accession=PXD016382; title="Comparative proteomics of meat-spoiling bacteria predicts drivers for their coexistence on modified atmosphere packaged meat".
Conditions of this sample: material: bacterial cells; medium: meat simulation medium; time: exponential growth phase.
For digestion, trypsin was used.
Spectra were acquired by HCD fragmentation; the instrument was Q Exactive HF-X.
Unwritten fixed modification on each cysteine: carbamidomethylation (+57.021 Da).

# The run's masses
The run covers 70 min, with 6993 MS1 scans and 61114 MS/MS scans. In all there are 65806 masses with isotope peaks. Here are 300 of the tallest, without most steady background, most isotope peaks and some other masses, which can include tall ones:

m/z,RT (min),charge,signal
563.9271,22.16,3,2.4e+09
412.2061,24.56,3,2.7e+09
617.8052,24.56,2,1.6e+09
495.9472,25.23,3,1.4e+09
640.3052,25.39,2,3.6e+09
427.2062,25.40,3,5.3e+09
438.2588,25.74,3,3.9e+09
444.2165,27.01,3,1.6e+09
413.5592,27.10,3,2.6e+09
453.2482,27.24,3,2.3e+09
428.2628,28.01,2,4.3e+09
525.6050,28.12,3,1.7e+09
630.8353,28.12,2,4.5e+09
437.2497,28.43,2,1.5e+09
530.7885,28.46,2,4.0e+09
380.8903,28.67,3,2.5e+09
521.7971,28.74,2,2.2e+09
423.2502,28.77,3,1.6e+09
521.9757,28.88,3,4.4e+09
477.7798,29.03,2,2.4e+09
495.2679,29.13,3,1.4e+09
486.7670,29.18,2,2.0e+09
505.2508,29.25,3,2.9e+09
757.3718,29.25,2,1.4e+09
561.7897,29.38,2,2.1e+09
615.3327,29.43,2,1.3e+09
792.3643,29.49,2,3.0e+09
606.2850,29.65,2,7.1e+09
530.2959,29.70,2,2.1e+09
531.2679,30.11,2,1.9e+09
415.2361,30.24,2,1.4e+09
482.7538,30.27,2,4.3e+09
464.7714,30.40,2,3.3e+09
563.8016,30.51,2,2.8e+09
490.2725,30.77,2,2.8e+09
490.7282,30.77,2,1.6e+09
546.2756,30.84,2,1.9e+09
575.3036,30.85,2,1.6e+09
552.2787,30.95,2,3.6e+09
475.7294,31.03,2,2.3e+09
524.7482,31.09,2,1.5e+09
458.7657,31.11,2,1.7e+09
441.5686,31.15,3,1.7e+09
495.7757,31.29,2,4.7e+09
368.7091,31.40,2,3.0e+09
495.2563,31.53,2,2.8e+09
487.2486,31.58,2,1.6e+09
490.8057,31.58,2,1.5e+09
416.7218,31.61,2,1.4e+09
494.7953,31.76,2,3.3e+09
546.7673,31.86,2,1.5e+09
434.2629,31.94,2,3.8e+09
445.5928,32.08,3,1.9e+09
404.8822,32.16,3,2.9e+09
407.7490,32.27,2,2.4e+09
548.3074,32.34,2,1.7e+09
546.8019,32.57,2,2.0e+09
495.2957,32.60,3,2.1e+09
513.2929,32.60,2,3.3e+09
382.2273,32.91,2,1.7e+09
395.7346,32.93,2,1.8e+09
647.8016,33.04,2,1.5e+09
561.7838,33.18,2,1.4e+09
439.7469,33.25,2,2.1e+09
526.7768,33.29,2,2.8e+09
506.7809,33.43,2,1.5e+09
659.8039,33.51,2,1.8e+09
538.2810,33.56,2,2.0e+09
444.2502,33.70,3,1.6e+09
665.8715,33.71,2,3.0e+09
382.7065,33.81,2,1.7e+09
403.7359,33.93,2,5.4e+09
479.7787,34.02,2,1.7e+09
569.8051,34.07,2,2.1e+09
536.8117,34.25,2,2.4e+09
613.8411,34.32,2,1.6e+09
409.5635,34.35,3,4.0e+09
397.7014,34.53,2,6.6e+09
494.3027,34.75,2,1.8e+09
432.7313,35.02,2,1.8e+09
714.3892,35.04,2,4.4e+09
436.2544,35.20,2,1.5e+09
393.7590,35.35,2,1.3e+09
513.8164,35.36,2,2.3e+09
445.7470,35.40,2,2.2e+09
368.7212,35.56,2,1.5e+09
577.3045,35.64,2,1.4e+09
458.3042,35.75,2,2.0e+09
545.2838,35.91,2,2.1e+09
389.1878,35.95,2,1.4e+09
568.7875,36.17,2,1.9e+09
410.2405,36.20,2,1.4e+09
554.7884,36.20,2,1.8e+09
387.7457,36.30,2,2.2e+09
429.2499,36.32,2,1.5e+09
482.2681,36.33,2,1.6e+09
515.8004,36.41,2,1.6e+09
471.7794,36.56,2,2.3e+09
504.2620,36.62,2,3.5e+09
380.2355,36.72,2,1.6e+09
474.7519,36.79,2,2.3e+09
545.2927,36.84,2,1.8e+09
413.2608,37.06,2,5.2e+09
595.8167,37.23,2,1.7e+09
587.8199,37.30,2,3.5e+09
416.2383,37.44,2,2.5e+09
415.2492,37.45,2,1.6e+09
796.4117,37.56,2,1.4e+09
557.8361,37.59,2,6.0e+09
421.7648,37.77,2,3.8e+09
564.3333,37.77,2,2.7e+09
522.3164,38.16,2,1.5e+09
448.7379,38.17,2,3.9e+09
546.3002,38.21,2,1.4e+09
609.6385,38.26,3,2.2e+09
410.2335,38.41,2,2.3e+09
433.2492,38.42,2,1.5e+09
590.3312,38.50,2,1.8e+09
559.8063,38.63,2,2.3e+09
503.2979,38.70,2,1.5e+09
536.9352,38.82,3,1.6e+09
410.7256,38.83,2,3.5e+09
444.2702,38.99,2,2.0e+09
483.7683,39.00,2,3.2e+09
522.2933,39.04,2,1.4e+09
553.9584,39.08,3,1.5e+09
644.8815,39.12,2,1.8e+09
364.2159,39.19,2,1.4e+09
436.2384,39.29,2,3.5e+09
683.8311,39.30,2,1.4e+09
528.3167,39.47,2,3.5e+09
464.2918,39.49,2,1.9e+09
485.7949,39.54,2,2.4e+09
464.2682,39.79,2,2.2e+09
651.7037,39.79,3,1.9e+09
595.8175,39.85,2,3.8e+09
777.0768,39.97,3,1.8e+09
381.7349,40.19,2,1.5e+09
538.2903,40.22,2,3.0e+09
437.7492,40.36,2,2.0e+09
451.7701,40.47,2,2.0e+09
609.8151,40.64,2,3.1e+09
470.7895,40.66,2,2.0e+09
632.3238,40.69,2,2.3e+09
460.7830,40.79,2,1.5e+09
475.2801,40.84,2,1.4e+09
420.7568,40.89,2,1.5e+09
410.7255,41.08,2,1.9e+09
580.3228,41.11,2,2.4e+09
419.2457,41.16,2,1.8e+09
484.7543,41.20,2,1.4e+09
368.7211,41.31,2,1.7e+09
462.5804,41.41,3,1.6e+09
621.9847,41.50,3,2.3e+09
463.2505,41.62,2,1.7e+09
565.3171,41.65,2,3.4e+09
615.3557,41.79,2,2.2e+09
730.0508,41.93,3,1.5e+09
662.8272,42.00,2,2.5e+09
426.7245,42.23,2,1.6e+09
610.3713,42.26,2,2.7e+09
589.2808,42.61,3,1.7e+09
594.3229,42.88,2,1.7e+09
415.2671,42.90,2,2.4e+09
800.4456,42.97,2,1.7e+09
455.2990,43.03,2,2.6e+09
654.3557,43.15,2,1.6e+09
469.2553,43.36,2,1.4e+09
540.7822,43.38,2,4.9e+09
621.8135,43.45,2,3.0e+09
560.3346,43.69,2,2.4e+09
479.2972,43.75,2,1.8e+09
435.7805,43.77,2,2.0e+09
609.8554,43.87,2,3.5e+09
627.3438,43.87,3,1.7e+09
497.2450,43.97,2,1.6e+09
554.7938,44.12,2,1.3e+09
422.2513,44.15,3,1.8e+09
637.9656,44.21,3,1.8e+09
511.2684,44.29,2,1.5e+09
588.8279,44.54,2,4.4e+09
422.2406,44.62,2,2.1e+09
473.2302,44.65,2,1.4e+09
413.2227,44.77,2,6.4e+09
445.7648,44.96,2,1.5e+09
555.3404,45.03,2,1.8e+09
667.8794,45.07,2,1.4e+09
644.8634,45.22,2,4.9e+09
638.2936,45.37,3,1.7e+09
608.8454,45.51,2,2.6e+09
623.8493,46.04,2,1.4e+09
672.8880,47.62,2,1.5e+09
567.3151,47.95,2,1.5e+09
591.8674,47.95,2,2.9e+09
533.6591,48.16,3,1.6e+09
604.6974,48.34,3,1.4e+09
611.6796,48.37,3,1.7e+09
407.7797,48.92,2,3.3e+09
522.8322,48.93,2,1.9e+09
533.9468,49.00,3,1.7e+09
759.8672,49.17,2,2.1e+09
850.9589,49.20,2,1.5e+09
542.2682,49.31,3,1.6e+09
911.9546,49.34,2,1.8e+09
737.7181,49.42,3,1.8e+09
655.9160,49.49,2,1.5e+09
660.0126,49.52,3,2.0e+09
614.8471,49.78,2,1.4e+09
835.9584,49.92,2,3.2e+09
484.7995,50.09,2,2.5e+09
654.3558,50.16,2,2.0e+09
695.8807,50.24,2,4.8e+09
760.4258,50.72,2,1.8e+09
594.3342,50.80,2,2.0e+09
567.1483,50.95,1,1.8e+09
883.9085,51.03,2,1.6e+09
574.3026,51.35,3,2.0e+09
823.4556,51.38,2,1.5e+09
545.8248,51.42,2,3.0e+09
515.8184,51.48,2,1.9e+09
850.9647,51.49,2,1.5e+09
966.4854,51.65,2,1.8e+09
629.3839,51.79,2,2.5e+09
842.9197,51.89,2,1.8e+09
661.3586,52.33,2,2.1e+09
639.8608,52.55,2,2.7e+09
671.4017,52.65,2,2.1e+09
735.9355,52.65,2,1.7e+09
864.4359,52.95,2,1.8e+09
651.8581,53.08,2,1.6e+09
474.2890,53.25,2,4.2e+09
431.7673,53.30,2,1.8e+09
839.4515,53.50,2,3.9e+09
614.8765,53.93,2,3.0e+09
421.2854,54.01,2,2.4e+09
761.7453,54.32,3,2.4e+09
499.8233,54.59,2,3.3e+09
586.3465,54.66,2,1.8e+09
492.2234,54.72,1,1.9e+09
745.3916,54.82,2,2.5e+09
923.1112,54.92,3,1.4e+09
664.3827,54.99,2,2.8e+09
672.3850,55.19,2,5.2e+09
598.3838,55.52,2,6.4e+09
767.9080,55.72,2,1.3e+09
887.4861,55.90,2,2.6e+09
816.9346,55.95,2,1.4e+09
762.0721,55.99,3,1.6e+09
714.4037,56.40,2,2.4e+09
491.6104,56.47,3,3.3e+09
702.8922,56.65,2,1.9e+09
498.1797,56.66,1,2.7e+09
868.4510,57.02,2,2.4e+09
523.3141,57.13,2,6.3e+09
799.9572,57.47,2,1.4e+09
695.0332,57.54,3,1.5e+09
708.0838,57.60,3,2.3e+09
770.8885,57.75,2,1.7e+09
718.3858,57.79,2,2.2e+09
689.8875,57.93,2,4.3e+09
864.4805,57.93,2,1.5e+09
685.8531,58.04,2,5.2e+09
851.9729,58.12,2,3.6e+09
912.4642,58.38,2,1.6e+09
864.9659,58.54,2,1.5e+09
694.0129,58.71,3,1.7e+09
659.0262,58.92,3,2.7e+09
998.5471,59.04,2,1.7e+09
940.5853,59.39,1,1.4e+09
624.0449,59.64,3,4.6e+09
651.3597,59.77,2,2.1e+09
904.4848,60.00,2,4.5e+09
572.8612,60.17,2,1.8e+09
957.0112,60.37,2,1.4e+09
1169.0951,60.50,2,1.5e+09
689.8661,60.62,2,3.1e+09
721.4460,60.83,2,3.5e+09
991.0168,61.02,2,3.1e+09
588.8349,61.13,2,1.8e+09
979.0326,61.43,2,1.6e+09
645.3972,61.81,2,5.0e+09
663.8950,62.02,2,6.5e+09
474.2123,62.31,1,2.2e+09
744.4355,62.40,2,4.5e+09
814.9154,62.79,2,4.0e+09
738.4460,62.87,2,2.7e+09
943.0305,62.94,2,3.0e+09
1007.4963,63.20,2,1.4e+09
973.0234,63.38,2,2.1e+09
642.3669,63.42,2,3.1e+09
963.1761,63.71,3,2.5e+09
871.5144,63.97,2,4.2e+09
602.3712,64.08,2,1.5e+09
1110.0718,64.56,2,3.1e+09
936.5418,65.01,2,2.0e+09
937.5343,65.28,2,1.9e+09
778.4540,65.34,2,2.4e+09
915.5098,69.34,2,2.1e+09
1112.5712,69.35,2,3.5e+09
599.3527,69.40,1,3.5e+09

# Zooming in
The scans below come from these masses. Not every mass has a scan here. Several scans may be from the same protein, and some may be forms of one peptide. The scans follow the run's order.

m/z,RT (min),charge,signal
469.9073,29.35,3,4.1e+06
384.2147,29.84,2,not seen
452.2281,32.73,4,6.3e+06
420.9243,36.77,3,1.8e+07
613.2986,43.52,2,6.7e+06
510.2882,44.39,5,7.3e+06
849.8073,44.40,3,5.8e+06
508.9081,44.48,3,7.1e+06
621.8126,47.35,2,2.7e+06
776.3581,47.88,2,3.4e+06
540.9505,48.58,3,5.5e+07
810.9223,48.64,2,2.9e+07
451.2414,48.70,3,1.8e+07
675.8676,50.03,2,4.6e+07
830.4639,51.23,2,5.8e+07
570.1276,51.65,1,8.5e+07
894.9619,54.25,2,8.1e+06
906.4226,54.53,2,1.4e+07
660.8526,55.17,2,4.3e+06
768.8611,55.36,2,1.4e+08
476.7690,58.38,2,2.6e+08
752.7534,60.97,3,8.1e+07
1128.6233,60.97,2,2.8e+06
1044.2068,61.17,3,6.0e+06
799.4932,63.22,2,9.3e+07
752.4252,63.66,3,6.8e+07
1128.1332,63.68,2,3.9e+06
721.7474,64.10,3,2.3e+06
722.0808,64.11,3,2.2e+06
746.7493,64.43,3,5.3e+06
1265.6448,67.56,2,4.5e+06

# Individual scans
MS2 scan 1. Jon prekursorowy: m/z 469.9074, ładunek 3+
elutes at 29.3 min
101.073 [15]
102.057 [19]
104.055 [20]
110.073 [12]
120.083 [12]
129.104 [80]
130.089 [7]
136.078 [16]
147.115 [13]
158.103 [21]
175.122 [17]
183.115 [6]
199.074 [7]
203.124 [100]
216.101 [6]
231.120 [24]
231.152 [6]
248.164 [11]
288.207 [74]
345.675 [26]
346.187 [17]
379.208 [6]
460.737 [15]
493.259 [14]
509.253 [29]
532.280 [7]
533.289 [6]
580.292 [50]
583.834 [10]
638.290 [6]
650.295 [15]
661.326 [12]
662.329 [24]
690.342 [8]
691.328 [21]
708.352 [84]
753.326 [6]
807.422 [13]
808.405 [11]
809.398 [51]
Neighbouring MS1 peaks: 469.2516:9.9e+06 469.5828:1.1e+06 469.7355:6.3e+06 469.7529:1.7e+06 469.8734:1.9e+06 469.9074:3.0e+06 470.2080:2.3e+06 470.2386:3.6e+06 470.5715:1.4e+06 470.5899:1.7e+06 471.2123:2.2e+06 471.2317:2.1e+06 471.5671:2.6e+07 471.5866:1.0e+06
Proposed sequence: none found

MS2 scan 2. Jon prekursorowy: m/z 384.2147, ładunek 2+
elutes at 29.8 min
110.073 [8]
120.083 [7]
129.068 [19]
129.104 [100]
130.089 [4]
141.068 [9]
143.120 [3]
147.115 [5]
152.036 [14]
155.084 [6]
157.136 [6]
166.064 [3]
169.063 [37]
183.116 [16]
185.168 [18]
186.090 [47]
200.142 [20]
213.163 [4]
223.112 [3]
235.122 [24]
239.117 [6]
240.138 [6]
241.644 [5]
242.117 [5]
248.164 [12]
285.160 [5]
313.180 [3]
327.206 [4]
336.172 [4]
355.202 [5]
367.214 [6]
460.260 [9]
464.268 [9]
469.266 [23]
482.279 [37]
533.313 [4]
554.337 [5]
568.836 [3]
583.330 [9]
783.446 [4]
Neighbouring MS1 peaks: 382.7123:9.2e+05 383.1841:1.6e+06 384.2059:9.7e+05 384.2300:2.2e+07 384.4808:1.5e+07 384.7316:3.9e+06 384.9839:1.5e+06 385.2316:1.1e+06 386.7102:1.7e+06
Proposed sequence: unidentified

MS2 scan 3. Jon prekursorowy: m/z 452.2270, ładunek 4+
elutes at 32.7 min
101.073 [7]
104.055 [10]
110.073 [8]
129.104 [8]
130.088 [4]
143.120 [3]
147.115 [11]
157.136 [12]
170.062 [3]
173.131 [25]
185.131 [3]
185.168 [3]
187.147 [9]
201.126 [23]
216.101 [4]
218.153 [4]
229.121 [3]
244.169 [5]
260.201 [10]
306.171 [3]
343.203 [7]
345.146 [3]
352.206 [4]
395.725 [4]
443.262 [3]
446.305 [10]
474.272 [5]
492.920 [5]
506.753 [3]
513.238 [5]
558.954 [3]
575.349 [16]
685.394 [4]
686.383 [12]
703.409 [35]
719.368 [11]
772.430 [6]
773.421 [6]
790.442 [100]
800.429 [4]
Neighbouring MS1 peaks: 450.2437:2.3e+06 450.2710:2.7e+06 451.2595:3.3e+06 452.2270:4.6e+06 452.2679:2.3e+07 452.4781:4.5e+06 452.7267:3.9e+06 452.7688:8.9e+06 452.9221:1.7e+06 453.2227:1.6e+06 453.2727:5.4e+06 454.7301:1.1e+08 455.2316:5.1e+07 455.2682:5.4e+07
Proposed sequence: MPTHVEVSAENHGLER
ID confidence: 0.90
Protein: mRNA interferase (CKN69_09020, A0A2R7ZWF8)
Explained peaks: 104.055 imm M, 110.073 imm H, 474.272 y4, 492.920 y13^3+, 306.171 y5^2+, 506.753 y9^2+, 558.954 y15^3+
Probable co-eluting peptide: ISQESVLK (2+, m/z 452.27): 147.115 y1, 201.126 b2, 260.201 y2, 446.305 y4, 575.349 y5, 703.409 y6, 790.442 y7

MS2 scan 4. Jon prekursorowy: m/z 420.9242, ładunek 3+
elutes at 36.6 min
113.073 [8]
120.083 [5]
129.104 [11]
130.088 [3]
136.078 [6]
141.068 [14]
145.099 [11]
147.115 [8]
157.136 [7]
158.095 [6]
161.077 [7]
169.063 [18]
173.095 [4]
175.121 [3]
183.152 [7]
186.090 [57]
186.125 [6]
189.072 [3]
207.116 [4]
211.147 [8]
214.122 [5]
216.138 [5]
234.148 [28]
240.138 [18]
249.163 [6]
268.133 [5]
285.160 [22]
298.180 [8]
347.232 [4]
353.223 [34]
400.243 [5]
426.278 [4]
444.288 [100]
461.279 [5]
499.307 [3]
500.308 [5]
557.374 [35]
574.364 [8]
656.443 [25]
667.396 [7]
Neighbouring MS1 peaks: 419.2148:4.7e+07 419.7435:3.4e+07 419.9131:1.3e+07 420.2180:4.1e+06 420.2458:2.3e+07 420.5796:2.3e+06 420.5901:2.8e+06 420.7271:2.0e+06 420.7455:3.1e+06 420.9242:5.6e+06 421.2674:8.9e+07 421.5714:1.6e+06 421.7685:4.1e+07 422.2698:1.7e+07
Proposed sequence: no reliable match

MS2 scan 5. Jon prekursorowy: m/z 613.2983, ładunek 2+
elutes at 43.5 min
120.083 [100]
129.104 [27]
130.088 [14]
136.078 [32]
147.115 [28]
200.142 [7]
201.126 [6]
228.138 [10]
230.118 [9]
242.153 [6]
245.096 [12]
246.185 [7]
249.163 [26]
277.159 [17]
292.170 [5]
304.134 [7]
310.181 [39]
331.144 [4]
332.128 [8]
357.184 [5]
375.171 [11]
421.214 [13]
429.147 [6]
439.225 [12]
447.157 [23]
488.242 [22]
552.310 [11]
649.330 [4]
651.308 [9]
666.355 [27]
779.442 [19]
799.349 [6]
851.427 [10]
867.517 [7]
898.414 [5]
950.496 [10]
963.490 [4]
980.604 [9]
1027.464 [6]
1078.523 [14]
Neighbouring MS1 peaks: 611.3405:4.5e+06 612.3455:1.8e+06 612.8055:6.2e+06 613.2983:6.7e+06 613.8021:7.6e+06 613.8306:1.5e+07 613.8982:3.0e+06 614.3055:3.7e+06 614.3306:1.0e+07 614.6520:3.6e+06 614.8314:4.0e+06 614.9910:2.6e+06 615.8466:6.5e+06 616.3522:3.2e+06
Proposed sequence: FN[Ammonia-loss]SDINLEYK
ID confidence: 0.75
Protein: Phosphocarrier protein HPr (CKN69_08025, A0A2R8A012), if the peptide is right
Explained peaks: 120.083 imm F, 310.181 y2, 136.078 imm Y, 147.115 y1, 129.104 y1-18, 666.355 y5, 447.157 b4, 779.442 y6, 1078.523 y9, 130.088 y1-17, 421.214 y3-18, 245.096 b2, 439.225 y3, 552.310 y4, 228.138 internal-IN, 332.128 b3, 200.142 internal-IN-28, 304.134 a3, 429.147 b4-18, 357.184 internal-NLE, 898.414 b8-18, 292.170 y2-18, 963.490 y8-18, 649.330 y5-17

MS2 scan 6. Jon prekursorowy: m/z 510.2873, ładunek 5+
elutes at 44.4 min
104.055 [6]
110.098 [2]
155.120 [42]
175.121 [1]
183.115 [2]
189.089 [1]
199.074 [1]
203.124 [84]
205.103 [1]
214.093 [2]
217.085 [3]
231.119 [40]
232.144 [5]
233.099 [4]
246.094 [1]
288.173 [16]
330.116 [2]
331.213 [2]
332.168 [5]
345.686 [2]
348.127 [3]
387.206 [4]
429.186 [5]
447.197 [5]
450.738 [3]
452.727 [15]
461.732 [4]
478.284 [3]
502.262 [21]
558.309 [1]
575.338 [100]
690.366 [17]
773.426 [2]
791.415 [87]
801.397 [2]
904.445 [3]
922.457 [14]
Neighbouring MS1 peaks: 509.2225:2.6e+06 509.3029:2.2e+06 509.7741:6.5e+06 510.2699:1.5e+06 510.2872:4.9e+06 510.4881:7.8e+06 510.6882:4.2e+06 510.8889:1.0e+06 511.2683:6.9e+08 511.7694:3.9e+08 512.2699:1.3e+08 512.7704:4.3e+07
Proposed sequence: EFHVVADTGIHARPATLLVQSASK
ID confidence: 0.60
Protein: Phosphocarrier protein HPr (CKN69_08025, A0A2R8A012), if the peptide is right
Explained peaks: 502.262 y5-18, 801.397 b15^2+

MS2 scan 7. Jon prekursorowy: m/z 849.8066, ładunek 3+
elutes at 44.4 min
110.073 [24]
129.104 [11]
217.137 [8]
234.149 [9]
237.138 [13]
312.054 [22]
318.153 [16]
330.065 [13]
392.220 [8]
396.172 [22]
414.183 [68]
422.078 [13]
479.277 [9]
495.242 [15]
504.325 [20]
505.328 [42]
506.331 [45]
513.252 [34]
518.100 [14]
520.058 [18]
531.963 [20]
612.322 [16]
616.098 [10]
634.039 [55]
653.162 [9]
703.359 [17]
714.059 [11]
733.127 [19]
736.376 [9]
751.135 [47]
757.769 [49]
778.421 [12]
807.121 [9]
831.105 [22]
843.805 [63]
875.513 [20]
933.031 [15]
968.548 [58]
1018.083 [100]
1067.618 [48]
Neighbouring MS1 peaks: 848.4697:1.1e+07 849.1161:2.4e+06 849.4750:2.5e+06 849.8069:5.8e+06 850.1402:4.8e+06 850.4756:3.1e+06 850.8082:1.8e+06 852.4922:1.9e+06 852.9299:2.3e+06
Proposed sequence: EFHVVADTGIHARPATLLVQSASK
ID confidence: 0.90
Protein: Phosphocarrier protein HPr (CKN69_08025, A0A2R8A012)
Explained peaks: 1018.083 y20^2+, 414.183 b3, 843.805 precursor-18^3+, 968.548 y19^2+, 757.769 y22^3+, 1067.618 y21^2+, 513.252 b4, 110.073 imm H, 396.172 b3-18, 875.513 y17^2+, 612.322 b5, 495.242 b4-18, 933.031 y18^2+, 237.138 internal-HV, 129.104 y1-18, 234.149 y2, 392.220 y4

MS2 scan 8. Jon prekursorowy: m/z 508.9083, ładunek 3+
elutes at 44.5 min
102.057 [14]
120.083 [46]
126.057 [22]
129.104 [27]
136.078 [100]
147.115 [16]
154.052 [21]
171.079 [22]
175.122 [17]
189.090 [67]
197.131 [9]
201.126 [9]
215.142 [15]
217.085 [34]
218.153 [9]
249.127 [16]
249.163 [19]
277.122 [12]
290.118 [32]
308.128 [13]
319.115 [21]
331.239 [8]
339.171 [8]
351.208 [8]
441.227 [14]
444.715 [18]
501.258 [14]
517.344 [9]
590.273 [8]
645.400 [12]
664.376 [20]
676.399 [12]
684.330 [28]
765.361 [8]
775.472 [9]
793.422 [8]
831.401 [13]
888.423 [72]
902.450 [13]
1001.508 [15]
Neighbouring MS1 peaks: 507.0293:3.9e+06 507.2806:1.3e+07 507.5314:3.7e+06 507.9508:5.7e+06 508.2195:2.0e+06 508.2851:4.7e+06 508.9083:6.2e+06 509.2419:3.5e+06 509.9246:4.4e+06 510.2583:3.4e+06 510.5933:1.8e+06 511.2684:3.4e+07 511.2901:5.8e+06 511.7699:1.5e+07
Proposed sequence: SEGSYIGFGWHER
ID confidence: 0.99
Protein: Alpha/beta hydrolase (CKN69_12070, A0A5F0MCP8)
Explained peaks: 136.078 imm Y, 888.423 y7, 189.090 a2, 120.083 imm F, 217.085 b2, 290.118 internal-GSY-18, 684.330 y5, 444.715 y7^2+, 175.122 y1, 1001.508 y8, 102.057 imm E, 441.227 y3, 501.258 y8^2+, 831.401 y6, 308.128 internal-GSY

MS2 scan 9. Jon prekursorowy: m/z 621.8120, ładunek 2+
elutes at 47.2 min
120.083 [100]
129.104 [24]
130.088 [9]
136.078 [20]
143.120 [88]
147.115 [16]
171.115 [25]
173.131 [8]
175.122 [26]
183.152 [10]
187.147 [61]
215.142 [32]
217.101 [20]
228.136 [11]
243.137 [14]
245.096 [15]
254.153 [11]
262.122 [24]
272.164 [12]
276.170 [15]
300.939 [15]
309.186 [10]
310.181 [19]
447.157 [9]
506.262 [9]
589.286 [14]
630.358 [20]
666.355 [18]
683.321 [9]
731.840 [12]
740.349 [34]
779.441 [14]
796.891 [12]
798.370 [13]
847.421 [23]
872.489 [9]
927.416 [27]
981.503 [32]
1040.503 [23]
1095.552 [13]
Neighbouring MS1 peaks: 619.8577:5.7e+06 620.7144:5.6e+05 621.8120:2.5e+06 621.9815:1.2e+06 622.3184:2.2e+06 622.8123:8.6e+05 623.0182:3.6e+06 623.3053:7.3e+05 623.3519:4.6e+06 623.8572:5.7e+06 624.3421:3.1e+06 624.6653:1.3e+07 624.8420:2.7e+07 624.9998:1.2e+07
Proposed sequence: FNSDINLEYK
ID confidence: 0.99
Protein: Phosphocarrier protein HPr (CKN69_08025, A0A2R8A012)
Explained peaks: 120.083 imm F, 981.503 y8, 262.122 b2, 129.104 y1-18, 136.078 imm Y, 310.181 y2, 666.355 y5, 147.115 y1, 245.096 b2-17, 779.441 y6, 1095.552 y9, 447.157 b4-17, 130.088 y1-17
Probable co-eluting peptide: GITINTSHIEYETETR (3+, m/z 621.98): 171.115 b2, 175.122 y1, 272.164 b3, 276.170 y2, 506.262 y4, 798.370 y6, 927.416 y7, 1040.503 y8

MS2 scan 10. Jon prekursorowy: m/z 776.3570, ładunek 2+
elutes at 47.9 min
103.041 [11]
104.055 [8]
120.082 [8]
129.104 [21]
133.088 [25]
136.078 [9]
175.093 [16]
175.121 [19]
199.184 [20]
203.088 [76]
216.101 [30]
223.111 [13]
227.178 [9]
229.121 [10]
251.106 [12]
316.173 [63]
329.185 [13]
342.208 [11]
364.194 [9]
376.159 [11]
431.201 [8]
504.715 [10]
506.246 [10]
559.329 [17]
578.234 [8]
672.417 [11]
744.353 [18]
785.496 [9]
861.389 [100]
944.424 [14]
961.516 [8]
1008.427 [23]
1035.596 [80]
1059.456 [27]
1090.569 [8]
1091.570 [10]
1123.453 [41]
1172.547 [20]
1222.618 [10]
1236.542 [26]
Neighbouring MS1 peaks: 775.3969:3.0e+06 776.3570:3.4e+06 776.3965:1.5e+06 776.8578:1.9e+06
Proposed sequence: MAILDM[Oxidation]PEEMAER
ID confidence: 0.99
Protein: Fe-S cluster assembly ATPase SufC (sufC, A0A2R8A2W2)
Explained peaks: 861.389 y7, 203.088 b2, 316.173 b3, 1123.453 y9, 1059.456 y9-64, 1236.542 y10, 1008.427 y8, 1172.547 y10-64, 199.184 internal-IL-28, 175.121 y1, 744.353 precursor-64^2+, 175.093 a2, 944.424 y8-64, 376.159 internal-LDM[Oxidation], 342.208 internal-ILD, 506.246 y4, 504.715 y8^2+, 229.121 internal-LD, 227.178 internal-IL, 104.055 imm M, 431.201 y7^2+

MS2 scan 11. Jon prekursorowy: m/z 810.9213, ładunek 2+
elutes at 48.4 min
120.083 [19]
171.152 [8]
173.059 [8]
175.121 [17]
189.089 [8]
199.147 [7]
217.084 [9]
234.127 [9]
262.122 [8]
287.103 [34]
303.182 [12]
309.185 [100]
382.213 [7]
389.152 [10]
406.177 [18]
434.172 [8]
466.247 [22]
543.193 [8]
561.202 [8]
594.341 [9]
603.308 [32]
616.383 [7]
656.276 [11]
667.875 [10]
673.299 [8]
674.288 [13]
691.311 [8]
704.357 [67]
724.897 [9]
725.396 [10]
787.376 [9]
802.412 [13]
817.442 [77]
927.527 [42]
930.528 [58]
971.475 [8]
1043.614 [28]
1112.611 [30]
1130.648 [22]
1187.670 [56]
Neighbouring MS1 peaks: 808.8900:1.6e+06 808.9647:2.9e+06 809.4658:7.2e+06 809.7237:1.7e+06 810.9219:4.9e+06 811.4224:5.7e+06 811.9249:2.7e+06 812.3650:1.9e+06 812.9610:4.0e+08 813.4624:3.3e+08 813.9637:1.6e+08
Proposed sequence: GDNFGSLIITHYQR
ID confidence: 0.99
Protein: Fe-S cluster assembly ATPase SufC (sufC, A0A2R8A2W2)
Explained peaks: 817.442 y6, 704.357 y5, 930.528 y7, 1187.670 y10, 287.103 b3, 603.308 y4, 1043.614 y8, 1130.648 y9, 466.247 y3, 120.083 imm F, 406.177 a4, 175.121 y1, 802.412 precursor-17^2+, 674.288 b7-17, 303.182 y2, 667.875 y11^2+, 725.396 y12^2+ isotope, 234.127 internal-NF-28, 594.341 y10^2+, 787.376 b8-17, 724.897 y12^2+, 434.172 b4, 262.122 internal-NF, 673.299 b7-18, 691.311 b7, 561.202 b6-17, 173.059 b2

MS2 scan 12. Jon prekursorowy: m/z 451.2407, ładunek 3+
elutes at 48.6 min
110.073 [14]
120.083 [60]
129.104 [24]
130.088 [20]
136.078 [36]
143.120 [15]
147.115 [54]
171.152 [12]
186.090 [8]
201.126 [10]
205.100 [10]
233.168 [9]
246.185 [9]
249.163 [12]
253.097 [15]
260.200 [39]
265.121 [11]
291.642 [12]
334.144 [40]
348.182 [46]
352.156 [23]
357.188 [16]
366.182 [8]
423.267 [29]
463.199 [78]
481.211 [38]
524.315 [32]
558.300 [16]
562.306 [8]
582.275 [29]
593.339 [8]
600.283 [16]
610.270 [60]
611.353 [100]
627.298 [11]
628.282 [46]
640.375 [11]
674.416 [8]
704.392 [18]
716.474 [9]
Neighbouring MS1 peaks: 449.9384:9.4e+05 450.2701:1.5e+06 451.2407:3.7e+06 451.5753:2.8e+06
Proposed sequence: EVHDFISTYIK
ID confidence: 0.99
Protein: Alpha/beta hydrolase (CKN69_12070, A0A5F0MCP8)
Explained peaks: 611.353 y5, 463.199 b4-18, 120.083 imm F, 610.270 b5-18, 147.115 y1, 628.282 b5, 334.144 internal-STY-18, 260.200 y2, 481.211 b4, 136.078 imm Y, 524.315 y4, 423.267 y3, 129.104 y1-18, 352.156 internal-STY, 130.088 y1-17, 600.283 a5, 253.097 internal-HD, 110.073 imm H, 265.121 internal-TY, 201.126 a2, 366.182 b3, 593.339 y5-18, 562.306 y9^2+

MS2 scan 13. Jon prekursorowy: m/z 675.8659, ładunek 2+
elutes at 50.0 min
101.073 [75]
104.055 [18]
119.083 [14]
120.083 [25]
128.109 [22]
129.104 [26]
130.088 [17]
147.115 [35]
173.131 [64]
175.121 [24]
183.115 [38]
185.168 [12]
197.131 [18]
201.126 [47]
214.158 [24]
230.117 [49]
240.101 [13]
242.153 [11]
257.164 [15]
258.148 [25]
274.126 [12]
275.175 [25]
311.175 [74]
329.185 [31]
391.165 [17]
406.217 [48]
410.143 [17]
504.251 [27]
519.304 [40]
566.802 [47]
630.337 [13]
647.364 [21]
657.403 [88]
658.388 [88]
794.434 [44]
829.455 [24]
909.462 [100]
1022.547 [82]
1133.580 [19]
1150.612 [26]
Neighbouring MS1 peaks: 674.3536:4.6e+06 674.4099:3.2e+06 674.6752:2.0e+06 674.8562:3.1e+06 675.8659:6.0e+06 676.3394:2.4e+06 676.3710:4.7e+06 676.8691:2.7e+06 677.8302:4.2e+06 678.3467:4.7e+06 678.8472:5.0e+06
Proposed sequence: VTQIDFQLMQK
ID confidence: 0.99
Protein: mRNA interferase (CKN69_09020, A0A2R7ZWF8)
Explained peaks: 909.462 y7, 1022.547 y8, 101.073 imm Q, 311.175 b3-18, 173.131 a2, 230.117 internal-TQ, 406.217 y3, 201.126 b2, 566.802 y9-18^2+, 794.434 y6, 519.304 y4, 183.115 b2-18, 147.115 y1, 329.185 b3, 504.251 internal-QIDF, 1150.612 y9, 129.104 y1-18, 120.083 imm F, 275.175 y2, 258.148 y2-17, 214.158 internal-QI-28, 647.364 y5, 1133.580 y9-17, 104.055 imm M, 391.165 internal-DFQ, 130.088 y1-17, 257.164 y2-18, 630.337 y5-17, 242.153 internal-QI

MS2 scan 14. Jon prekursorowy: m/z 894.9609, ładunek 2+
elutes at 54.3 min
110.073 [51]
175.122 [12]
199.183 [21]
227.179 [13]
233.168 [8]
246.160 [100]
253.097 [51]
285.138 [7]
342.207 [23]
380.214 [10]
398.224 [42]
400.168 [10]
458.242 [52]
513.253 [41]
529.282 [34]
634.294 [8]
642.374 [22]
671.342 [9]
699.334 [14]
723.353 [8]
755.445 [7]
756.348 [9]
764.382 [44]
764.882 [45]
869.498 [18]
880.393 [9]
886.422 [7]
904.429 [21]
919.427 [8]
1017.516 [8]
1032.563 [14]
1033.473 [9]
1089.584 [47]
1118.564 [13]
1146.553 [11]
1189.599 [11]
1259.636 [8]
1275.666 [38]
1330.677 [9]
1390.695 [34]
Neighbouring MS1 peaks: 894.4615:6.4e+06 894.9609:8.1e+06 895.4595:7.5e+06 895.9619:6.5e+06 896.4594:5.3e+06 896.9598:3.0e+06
Proposed sequence: LFHDWGYNILAPDAR as its M+1 isotope
ID confidence: 0.99
Protein: Alpha/beta hydrolase (CKN69_12070, A0A5F0MCP8)
Explained peaks: 246.160 y2, 458.242 y4, 110.073 imm H, 253.097 internal-HD, 1089.584 y10, 764.882 y13^2+ isotope, 764.382 y13^2+, 398.224 b3, 513.253 b4, 1275.666 y11, 529.282 y5, 1390.695 y12, 199.183 internal-IL-28, 869.498 y8, 699.334 b5, 1032.563 y9, 227.179 internal-IL, 1118.564 a9, 175.122 y1, 1146.553 b9, 380.214 b3-18, 400.168 internal-FHD, 1033.473 b8, 1330.677 b11, 671.342 a5, 233.168 a2, 1259.636 b10, 919.427 b7, 285.138 internal-FH, 755.445 y7

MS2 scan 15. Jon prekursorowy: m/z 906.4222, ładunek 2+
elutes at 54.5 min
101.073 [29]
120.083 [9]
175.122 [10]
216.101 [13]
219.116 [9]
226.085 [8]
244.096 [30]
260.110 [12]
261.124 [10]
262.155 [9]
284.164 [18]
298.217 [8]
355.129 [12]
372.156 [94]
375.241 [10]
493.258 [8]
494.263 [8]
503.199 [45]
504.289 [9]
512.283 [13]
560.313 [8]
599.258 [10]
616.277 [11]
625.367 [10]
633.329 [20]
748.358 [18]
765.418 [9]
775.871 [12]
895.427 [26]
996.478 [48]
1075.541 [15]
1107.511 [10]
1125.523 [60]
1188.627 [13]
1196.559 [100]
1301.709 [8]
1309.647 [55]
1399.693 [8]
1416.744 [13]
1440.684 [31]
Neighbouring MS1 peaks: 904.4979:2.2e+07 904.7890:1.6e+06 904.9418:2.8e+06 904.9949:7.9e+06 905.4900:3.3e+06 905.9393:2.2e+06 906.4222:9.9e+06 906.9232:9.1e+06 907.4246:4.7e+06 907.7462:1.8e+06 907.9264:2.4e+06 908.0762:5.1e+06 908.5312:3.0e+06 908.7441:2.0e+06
Proposed sequence: NEQMLAETFDEELSR
ID confidence: 0.99
Protein: Octanoyl-[GcvH]:protein N-octanoyltransferase (lipL, A0AAW8RB40)
Explained peaks: 1196.559 y10, 372.156 b3, 1125.523 y9, 1309.647 y11, 996.478 y8, 503.199 b4, 1440.684 y12, 244.096 b2, 101.073 imm Q, 895.427 y7, 633.329 y5, 748.358 y6, 216.101 a2, 355.129 b3-17, 260.110 internal-QM, 775.871 y13-18^2+, 375.241 y3, 1107.511 y9-18, 599.258 b5-17, 175.122 y1, 262.155 y2, 120.083 imm F, 504.289 y4, 226.085 b2-18

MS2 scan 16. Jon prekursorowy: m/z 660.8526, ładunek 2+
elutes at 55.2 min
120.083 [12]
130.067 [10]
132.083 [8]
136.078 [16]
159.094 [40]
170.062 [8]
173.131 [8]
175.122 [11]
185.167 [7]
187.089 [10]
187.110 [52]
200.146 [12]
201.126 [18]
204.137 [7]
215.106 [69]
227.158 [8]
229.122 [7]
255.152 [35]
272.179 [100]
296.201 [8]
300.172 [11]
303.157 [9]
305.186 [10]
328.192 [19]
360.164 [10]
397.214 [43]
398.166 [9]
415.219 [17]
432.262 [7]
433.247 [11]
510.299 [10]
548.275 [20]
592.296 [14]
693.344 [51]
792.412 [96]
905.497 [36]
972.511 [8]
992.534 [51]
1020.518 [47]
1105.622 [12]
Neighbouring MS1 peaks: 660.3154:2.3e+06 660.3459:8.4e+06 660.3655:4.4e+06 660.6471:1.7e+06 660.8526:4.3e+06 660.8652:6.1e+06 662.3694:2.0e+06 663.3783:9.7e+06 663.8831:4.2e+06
Proposed sequence: WIDLMIDQTGK as its M+1 isotope
ID confidence: 0.90
Protein: Alpha/beta hydrolase (CKN69_12070, A0A5F0MCP8)
Explained peaks: 272.179 a2, 187.110 y2-17, 1020.518 y9, 159.094 imm W, 905.497 y8, 548.275 y5, 300.172 b2, 433.247 y4, 360.164 internal-DLM, 305.186 y3, 204.137 y2

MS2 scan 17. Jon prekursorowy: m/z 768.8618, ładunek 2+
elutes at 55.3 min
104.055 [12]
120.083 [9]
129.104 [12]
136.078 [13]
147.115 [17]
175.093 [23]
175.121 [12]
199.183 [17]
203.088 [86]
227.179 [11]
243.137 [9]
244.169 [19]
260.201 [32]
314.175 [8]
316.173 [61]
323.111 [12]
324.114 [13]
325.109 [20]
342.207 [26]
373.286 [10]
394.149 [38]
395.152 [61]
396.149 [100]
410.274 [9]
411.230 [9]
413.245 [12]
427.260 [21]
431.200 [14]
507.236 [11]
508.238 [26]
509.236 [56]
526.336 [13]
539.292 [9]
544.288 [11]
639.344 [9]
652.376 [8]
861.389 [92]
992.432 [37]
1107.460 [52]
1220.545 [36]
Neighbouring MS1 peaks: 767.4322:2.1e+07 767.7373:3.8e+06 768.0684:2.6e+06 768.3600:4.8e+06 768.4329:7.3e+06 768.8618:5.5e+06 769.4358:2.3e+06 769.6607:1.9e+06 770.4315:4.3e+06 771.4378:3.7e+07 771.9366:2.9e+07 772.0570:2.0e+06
Proposed sequence: MAILDMPEEMAER as its M+1 isotope
ID confidence: 0.99
Protein: Fe-S cluster assembly ATPase SufC (sufC, A0A2R8A2W2)
Explained peaks: 861.389 y7, 203.088 b2, 316.173 b3, 1107.460 y9, 992.432 y8, 1220.545 y10, 342.207 internal-ILD, 175.093 a2, 199.183 internal-IL-28, 431.200 y7^2+, 175.121 y1, 104.055 imm M, 413.245 internal-AILD, 227.179 internal-IL, 544.288 b5

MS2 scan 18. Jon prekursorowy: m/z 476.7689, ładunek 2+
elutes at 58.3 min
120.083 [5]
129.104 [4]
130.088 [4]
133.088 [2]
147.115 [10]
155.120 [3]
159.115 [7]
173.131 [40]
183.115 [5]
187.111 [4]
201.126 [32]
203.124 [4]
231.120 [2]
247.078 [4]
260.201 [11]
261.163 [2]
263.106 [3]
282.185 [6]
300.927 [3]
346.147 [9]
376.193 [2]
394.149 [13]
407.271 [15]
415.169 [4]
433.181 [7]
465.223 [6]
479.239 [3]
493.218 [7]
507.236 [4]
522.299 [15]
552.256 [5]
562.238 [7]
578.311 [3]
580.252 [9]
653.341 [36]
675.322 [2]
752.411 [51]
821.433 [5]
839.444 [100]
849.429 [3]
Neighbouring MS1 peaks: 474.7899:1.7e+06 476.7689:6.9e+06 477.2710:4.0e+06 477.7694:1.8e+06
Proposed sequence: ISVMDFIK
ID confidence: 0.99
Protein: Fe-S cluster assembly ATPase SufC (sufC, A0A2R8A2W2)
Explained peaks: 839.444 y7, 752.411 y6, 173.131 a2, 653.341 y5, 201.126 b2, 522.299 y4, 407.271 y3, 394.149 internal-MDF, 260.201 y2, 147.115 y1, 346.147 internal-VMD, 493.218 internal-VMDF, 433.181 internal-SVMD, 159.115 internal-SV-28, 282.185 b3-18, 120.083 imm F, 821.433 y7-18, 183.115 b2-18, 129.104 y1-18, 187.111 internal-SV, 130.088 y1-17, 507.236 internal-MDFI, 247.078 internal-MD, 203.124 internal-VM-28, 263.106 internal-DF, 376.193 internal-DFI, 231.120 internal-VM, 261.163 internal-FI, 675.322 b6-18

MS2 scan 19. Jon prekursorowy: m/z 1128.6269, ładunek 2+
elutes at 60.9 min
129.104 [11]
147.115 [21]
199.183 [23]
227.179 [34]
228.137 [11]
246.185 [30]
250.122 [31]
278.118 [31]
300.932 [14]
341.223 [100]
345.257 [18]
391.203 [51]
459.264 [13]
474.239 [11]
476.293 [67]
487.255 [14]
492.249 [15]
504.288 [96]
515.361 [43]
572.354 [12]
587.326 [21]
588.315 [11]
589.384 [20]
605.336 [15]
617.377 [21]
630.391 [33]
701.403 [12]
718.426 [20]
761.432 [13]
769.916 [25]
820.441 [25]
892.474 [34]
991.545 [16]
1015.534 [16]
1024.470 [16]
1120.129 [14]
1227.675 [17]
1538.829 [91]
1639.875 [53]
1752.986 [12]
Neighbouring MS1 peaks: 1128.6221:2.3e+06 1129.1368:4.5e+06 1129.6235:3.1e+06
Proposed sequence: LLNYITPDVVHVMMN[Deamidated]GIVVK
ID confidence: 0.99
Protein: Fe-S cluster assembly ATPase SufC (sufC, A0A2R8A2W2)
Explained peaks: 341.223 b3, 504.288 b4, 1538.829 y14, 476.293 a4, 1639.875 y15, 391.203 internal-LNY, 515.361 y5, 892.474 y8, 227.179 b2, 630.391 y6, 250.122 internal-NY-28, 278.118 internal-NY, 246.185 y2, 820.441 y15^2+, 769.916 y14^2+, 199.183 a2, 617.377 b5, 147.115 y1, 718.426 b6, 345.257 y3, 1227.675 y11, 991.545 y9, 1015.534 y18^2+, 492.249 internal-NYIT, 761.432 y7, 701.403 b6-17, 228.137 internal-LN, 129.104 y1-18

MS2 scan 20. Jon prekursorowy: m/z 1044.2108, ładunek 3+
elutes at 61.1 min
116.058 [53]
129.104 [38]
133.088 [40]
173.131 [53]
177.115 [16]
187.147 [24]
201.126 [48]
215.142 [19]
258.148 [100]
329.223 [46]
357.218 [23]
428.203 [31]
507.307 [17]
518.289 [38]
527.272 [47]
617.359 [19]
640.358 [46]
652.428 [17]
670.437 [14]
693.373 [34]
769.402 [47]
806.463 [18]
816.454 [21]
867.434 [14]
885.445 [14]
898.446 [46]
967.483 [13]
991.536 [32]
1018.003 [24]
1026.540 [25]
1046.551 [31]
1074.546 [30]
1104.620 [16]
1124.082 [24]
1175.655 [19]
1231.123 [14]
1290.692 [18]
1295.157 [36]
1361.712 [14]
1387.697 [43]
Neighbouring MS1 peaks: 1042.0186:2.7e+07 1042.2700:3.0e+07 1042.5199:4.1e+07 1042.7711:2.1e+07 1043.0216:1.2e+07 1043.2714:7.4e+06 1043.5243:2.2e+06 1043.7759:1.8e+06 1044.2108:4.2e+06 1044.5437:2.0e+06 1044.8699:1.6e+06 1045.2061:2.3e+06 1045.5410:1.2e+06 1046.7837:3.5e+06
Proposed sequence: SLGVGQGADVVITAEGADEADAINAIADTMKK
ID confidence: 0.90
Protein: Phosphocarrier protein HPr (CKN69_08025, A0A2R8A012)
Explained peaks: 258.148 b3, 173.131 a2, 201.126 b2, 329.223 a4, 1387.697 y28^2+, 129.104 y1-18, 1295.157 y26^2+, 693.373 y6, 991.536 y9, 1074.546 y21^2+, 1124.082 y22^2+, 1018.003 y20^2+, 187.147 internal-IT-28, 357.218 b4, 1175.655 y11, 215.142 internal-IT, 1290.692 y12, 806.463 y7, 507.307 y4, 1104.620 y10, 1231.123 y24^2+, 867.434 y17^2+, 1361.712 y13, 967.483 y19^2+

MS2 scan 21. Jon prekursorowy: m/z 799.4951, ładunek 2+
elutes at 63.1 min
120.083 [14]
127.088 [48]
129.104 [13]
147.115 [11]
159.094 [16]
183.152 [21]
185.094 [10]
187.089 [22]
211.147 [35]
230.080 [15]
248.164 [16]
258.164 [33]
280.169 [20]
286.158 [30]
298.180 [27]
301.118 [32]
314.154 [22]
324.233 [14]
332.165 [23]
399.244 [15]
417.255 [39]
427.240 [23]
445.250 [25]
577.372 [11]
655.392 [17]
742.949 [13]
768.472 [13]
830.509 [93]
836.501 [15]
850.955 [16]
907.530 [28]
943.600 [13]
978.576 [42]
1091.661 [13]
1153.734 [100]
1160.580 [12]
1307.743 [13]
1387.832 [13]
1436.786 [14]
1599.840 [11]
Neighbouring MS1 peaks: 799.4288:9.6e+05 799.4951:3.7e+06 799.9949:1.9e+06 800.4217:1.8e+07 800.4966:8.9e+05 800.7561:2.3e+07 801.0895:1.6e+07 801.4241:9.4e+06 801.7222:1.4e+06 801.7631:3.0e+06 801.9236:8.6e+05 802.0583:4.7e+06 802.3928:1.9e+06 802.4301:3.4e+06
Proposed sequence: LPSFPLIPVTSVVTK
ID confidence: 0.99
Protein: Alpha/beta hydrolase (CKN69_12070, A0A5F0MCP8)
Explained peaks: 1153.734 y11, 830.509 y8, 417.255 a4, 211.147 b2, 298.180 b3, 445.250 b4, 332.165 internal-PSF, 427.240 b4-18, 314.154 internal-PSF-18, 183.152 a2, 280.169 b3-18, 655.392 b6, 248.164 y2, 324.233 internal-PLI, 120.083 imm F, 943.600 y9, 768.472 b7, 1387.832 y13, 129.104 y1-18, 742.949 y14^2+, 147.115 y1, 577.372 y11^2+, 185.094 internal-PS

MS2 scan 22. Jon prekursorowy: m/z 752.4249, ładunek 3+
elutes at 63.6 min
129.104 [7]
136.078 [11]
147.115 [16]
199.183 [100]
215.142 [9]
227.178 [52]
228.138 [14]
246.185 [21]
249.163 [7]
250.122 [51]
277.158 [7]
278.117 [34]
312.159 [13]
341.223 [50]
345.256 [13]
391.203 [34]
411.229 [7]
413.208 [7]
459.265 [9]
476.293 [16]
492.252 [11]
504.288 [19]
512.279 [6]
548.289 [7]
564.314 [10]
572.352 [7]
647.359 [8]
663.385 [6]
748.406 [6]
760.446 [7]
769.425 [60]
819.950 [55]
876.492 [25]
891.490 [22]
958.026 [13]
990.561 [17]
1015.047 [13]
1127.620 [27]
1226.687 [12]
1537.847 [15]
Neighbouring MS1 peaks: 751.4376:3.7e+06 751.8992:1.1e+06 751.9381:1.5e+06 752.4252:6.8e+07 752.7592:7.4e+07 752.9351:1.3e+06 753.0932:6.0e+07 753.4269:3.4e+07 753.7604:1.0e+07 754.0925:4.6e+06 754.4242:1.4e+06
Compared with scan 19, the neutral mass is about 0.99 Da lighter. The peaks in common include that scan's b2, b3, b4, y1, y2 and y3. Moved by the same mass: scan 19's y7 to 760.446, y8 to 891.490, y9 to 990.561, y11 to 1226.687, y14 to 1537.847.
Proposed sequence: LLNYITPDVVHVMMNGIVVK
ID confidence: 0.99
Protein: Fe-S cluster assembly ATPase SufC (sufC, A0A2R8A2W2)
Explained peaks: 199.183 a2, 769.425 y14^2+, 819.950 y15^2+, 227.178 b2, 250.122 internal-NY-28, 341.223 b3, 391.203 internal-LNY, 278.117 internal-NY, 1127.620 y10, 876.492 y16^2+, 891.490 y8, 246.185 y2, 504.288 b4, 990.561 y9, 476.293 a4, 147.115 y1, 1537.847 y14, 228.138 internal-LN, 958.026 y17^2+, 345.256 y3, 1015.047 y18^2+, 312.159 internal-PDV, 1226.687 y11, 136.078 imm Y, 492.252 internal-NYIT, 564.314 y10^2+, 215.142 internal-IT, 647.359 internal-PDVVHV, 413.208 internal-TPDV, 249.163 internal-YI-28, 277.158 internal-YI, 129.104 y1-18, 760.446 y7, 411.229 internal-PDVV, 548.289 internal-PDVVH, 748.406 b13^2+, 663.385 y12^2+

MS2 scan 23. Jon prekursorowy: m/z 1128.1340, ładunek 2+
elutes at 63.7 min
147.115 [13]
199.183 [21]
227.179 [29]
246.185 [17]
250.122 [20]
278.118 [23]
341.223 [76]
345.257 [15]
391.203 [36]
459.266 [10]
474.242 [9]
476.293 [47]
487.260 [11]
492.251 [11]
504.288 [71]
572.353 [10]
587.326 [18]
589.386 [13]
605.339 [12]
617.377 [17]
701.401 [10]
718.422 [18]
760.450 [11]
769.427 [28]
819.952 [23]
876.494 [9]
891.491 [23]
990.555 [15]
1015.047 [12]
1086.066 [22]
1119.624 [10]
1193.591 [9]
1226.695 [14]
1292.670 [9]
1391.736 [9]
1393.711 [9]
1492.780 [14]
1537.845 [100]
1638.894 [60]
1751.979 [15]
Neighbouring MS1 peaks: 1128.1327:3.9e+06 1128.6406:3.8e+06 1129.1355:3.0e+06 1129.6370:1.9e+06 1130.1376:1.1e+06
The same neutral mass as scan 22, in a different charge state and at about the same time. Shared peaks include scan 22's y8, y9, y11, y14, y14^2+, y15^2+, y16^2+ and y18^2+.
Proposed sequence: LLNYITPDVVHVMMNGIVVK
ID confidence: 0.99
Protein: Fe-S cluster assembly ATPase SufC (sufC, A0A2R8A2W2)
Explained peaks: 1537.845 y14, 341.223 b3, 504.288 b4, 1638.894 y15, 476.293 a4, 391.203 internal-LNY, 227.179 b2, 769.427 y14^2+, 819.952 y15^2+, 278.118 internal-NY, 891.491 y8, 199.183 a2, 250.122 internal-NY-28, 718.422 b6, 246.185 y2, 617.377 b5, 1751.979 y16, 990.555 y9, 345.257 y3, 1226.695 y11, 147.115 y1, 1015.047 y18^2+, 605.339 y11-17^2+, 487.260 b4-17, 760.450 y7, 492.251 internal-NYIT, 1119.624 precursor-17^2+, 701.401 b6-17, 876.494 y16^2+

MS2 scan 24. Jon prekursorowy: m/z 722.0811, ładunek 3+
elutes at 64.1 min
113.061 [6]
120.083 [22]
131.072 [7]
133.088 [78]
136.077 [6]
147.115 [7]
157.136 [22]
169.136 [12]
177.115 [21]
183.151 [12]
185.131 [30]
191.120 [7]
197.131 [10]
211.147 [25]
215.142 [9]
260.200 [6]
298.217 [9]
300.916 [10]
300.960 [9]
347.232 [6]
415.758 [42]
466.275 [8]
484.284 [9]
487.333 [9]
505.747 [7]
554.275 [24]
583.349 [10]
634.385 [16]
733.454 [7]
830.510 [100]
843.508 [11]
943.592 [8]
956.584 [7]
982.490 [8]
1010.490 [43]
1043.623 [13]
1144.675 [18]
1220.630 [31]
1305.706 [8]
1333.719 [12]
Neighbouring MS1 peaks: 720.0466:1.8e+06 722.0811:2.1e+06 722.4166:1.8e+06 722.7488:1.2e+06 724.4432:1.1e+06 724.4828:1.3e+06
Proposed sequence: DMYRLPSFPLIPVTSVVTK as its M+1 isotope
ID confidence: 0.90
Protein: Alpha/beta hydrolase (CKN69_12070, A0A5F0MCP8)
Explained peaks: 830.510 y8, 1010.490 b8, 415.758 y8^2+, 1220.630 b10, 211.147 internal-LP, 554.275 b9^2+, 120.083 imm F, 634.385 y6, 169.136 internal-PV-28, 1333.719 b11, 183.151 internal-LP-28, 583.349 internal-PVTSVV, 197.131 internal-PV, 484.284 internal-PVTSV, 215.142 y4-17^2+, 943.592 y9, 982.490 a8, 147.115 y1, 505.747 b8^2+, 733.454 y7, 347.232 y3, 136.077 imm Y

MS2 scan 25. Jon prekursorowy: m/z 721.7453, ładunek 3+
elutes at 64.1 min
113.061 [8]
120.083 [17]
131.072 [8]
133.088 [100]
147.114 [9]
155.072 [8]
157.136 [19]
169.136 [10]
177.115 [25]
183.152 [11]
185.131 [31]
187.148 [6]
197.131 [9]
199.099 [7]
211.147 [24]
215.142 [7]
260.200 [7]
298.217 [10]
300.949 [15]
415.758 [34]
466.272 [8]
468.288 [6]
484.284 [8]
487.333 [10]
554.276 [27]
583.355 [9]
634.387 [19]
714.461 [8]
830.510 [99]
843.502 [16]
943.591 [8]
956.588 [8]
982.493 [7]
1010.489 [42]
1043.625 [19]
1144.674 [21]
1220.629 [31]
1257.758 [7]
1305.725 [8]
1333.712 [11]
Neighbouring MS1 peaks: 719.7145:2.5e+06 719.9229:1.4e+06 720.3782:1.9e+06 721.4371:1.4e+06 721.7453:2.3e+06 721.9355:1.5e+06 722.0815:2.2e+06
Relative to scan 21, the neutral mass is about 565.24 Da heavier. Shared peaks include scan 21's y1, y8 and y9. Moved by the same mass: that scan's b4 to 1010.489 (b8 here), b6 to 1220.629 (b10 here), b7 to 1333.712 (b11 here).
Proposed sequence: DMYRLPSFPLIPVTSVVTK
ID confidence: 0.90
Protein: Alpha/beta hydrolase (CKN69_12070, A0A5F0MCP8)
Explained peaks: 830.510 y8, 1010.489 b8, 415.758 y8^2+, 1220.629 b10, 554.276 b9^2+, 211.147 internal-LP, 634.387 y6, 120.083 imm F, 1333.712 b11, 183.152 internal-LP-28, 169.136 internal-PV-28, 197.131 internal-PV, 147.114 y1, 583.355 internal-PVTSVV, 943.591 y9, 484.284 internal-PVTSV, 1305.725 a11, 982.493 a8, 215.142 y4-17^2+

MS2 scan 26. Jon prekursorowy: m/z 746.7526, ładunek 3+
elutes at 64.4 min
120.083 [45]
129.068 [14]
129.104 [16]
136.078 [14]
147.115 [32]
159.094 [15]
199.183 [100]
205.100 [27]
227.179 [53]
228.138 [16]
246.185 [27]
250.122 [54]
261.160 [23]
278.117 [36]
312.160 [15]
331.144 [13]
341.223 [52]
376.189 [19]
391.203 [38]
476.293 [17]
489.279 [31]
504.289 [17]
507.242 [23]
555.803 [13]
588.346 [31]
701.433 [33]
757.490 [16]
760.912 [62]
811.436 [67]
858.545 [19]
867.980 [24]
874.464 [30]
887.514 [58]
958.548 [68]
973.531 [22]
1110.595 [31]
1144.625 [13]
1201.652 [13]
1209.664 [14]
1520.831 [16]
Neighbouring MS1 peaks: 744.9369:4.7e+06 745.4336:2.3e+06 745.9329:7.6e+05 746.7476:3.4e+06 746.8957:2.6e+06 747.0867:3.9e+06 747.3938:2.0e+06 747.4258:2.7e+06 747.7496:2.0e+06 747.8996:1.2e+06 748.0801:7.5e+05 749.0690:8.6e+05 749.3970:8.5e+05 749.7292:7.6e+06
Compared with scan 22, the neutral mass is about 17.02 Da lighter. The peaks in common include that scan's b2, b3, b4, y1 and y2. Shifted by that mass, divided by the ion's charge: scan 22's y8 to 874.464, y9 to 973.531, y10 to 1110.595, y10^2+ to 555.803, y11 to 1209.664.
Proposed sequence: LLNYITPDVVHVMMN[Ammonia-loss]GIVVK
ID confidence: 0.65
Protein: Fe-S cluster assembly ATPase SufC (sufC, A0A2R8A2W2), if the peptide is right
Explained peaks: 199.183 a2, 811.436 y15^2+, 760.912 y14^2+, 250.122 internal-NY-28, 227.179 b2, 341.223 b3, 391.203 internal-LNY, 278.117 internal-NY, 147.115 y1, 1110.595 y10, 874.464 y8, 246.185 y2, 867.980 y16^2+, 973.531 y9, 476.293 a4, 504.289 b4, 129.104 y1-18, 1520.831 y14, 228.138 internal-LN, 312.160 internal-PDV, 136.078 imm Y, 1209.664 y11, 555.803 y10^2+

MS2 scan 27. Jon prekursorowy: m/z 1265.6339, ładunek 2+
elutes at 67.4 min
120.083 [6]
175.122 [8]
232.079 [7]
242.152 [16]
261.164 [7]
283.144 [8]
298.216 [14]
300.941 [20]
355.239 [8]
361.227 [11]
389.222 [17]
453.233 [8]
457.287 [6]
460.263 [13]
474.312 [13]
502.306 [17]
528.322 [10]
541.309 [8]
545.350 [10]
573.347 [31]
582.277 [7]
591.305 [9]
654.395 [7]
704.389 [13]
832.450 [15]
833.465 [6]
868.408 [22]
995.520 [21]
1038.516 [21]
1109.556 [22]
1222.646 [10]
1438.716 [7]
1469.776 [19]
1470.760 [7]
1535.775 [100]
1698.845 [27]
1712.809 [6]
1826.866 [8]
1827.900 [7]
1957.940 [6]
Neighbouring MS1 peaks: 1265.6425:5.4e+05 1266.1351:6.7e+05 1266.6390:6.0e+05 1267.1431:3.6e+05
Proposed sequence: AGLFLAMQYPSEIAGITNAEFMR
ID confidence: 0.90
Protein: Fe-S cluster assembly ATPase SufC (sufC, A0A2R8A2W2)
Explained peaks: 1535.775 y14, 573.347 b6, 1698.845 y15, 868.408 y7, 1109.556 y10, 995.520 b9, 1038.516 y9, 502.306 b5, 389.222 b4, 242.152 b3, 832.450 b8, 704.389 b7, 474.312 a5, 361.227 a4, 545.350 a6, 1222.646 y11, 175.122 y1, 355.239 internal-IAGI, 453.233 y3, 1438.716 y13, 582.277 y4, 261.164 internal-LF, 120.083 imm F, 1957.940 y17

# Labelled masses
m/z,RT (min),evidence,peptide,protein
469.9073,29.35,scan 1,unknown,-
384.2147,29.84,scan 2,unknown,-
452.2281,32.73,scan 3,MPTHVEVSAENHGLER,mRNA interferase (A0A2R7ZWF8)
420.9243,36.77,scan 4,unknown,-
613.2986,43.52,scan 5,FN[Ammonia-loss]SDINLEYK (uncertain),"Phosphocarrier protein HPr (A0A2R8A012), if the peptide is right"
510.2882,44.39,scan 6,EFHVVADTGIHARPATLLVQSASK (uncertain),"Phosphocarrier protein HPr (A0A2R8A012), if the peptide is right"
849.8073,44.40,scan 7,EFHVVADTGIHARPATLLVQSASK,Phosphocarrier protein HPr (A0A2R8A012)
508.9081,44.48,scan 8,SEGSYIGFGWHER,Alpha/beta hydrolase (A0A5F0MCP8)
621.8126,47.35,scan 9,FNSDINLEYK,Phosphocarrier protein HPr (A0A2R8A012)
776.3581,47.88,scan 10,MAILDM[Oxidation]PEEMAER,sufC
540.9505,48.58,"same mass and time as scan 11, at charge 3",GDNFGSLIITHYQR,sufC
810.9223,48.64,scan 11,GDNFGSLIITHYQR,sufC
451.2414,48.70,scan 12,EVHDFISTYIK,Alpha/beta hydrolase (A0A5F0MCP8)
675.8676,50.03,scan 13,VTQIDFQLMQK,mRNA interferase (A0A2R7ZWF8)
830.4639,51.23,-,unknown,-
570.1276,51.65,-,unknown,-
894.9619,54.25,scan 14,LFHDWGYNILAPDAR as its M+1 isotope,Alpha/beta hydrolase (A0A5F0MCP8)
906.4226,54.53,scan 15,NEQMLAETFDEELSR,lipL
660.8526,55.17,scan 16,WIDLMIDQTGK as its M+1 isotope,Alpha/beta hydrolase (A0A5F0MCP8)
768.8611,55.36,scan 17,MAILDMPEEMAER as its M+1 isotope,sufC
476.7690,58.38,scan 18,ISVMDFIK,sufC
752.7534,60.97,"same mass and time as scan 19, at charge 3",LLNYITPDVVHVMMN[Deamidated]GIVVK,sufC
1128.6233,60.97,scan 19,LLNYITPDVVHVMMN[Deamidated]GIVVK,sufC
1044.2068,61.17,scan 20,SLGVGQGADVVITAEGADEADAINAIADTMKK,Phosphocarrier protein HPr (A0A2R8A012)
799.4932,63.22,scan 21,LPSFPLIPVTSVVTK,Alpha/beta hydrolase (A0A5F0MCP8)
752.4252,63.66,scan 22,LLNYITPDVVHVMMNGIVVK,sufC
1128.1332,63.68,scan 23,LLNYITPDVVHVMMNGIVVK,sufC
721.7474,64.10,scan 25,DMYRLPSFPLIPVTSVVTK,Alpha/beta hydrolase (A0A5F0MCP8)
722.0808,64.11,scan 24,DMYRLPSFPLIPVTSVVTK as its M+1 isotope,Alpha/beta hydrolase (A0A5F0MCP8)
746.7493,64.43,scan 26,LLNYITPDVVHVMMN[Ammonia-loss]GIVVK (uncertain),"sufC, if the peptide is right"
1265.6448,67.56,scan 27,AGLFLAMQYPSEIAGITNAEFMR,sufC

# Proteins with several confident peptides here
- Scans 3 and 13: 2 peptides of mRNA interferase (CKN69_09020, A0A2R7ZWF8). These scans cover residues 55-70 and 91-101 of its 116 residues.
- Scans 7, 9 and 20: 3 peptides of Phosphocarrier protein HPr (CKN69_08025, A0A2R8A012). These scans cover residues 5-38 and 52-83 of its 88 residues. Scans 5 and 6 may belong here too.
- Scans 8, 12, 14, 16, 21, 24 and 25: 6 peptides of Alpha/beta hydrolase (CKN69_12070, A0A5F0MCP8). These scans cover residues 109-123, 128-140, 146-156, 206-224 and 298-308 of its 308 residues.
- Scans 10, 11, 17, 18, 19, 22, 23 and 27: 5 peptides of Fe-S cluster assembly ATPase SufC (sufC, A0A2R8A2W2). These scans cover residues 80-102, 115-122, 128-140 and 193-226 of its 257 residues. Scan 26 may belong here too.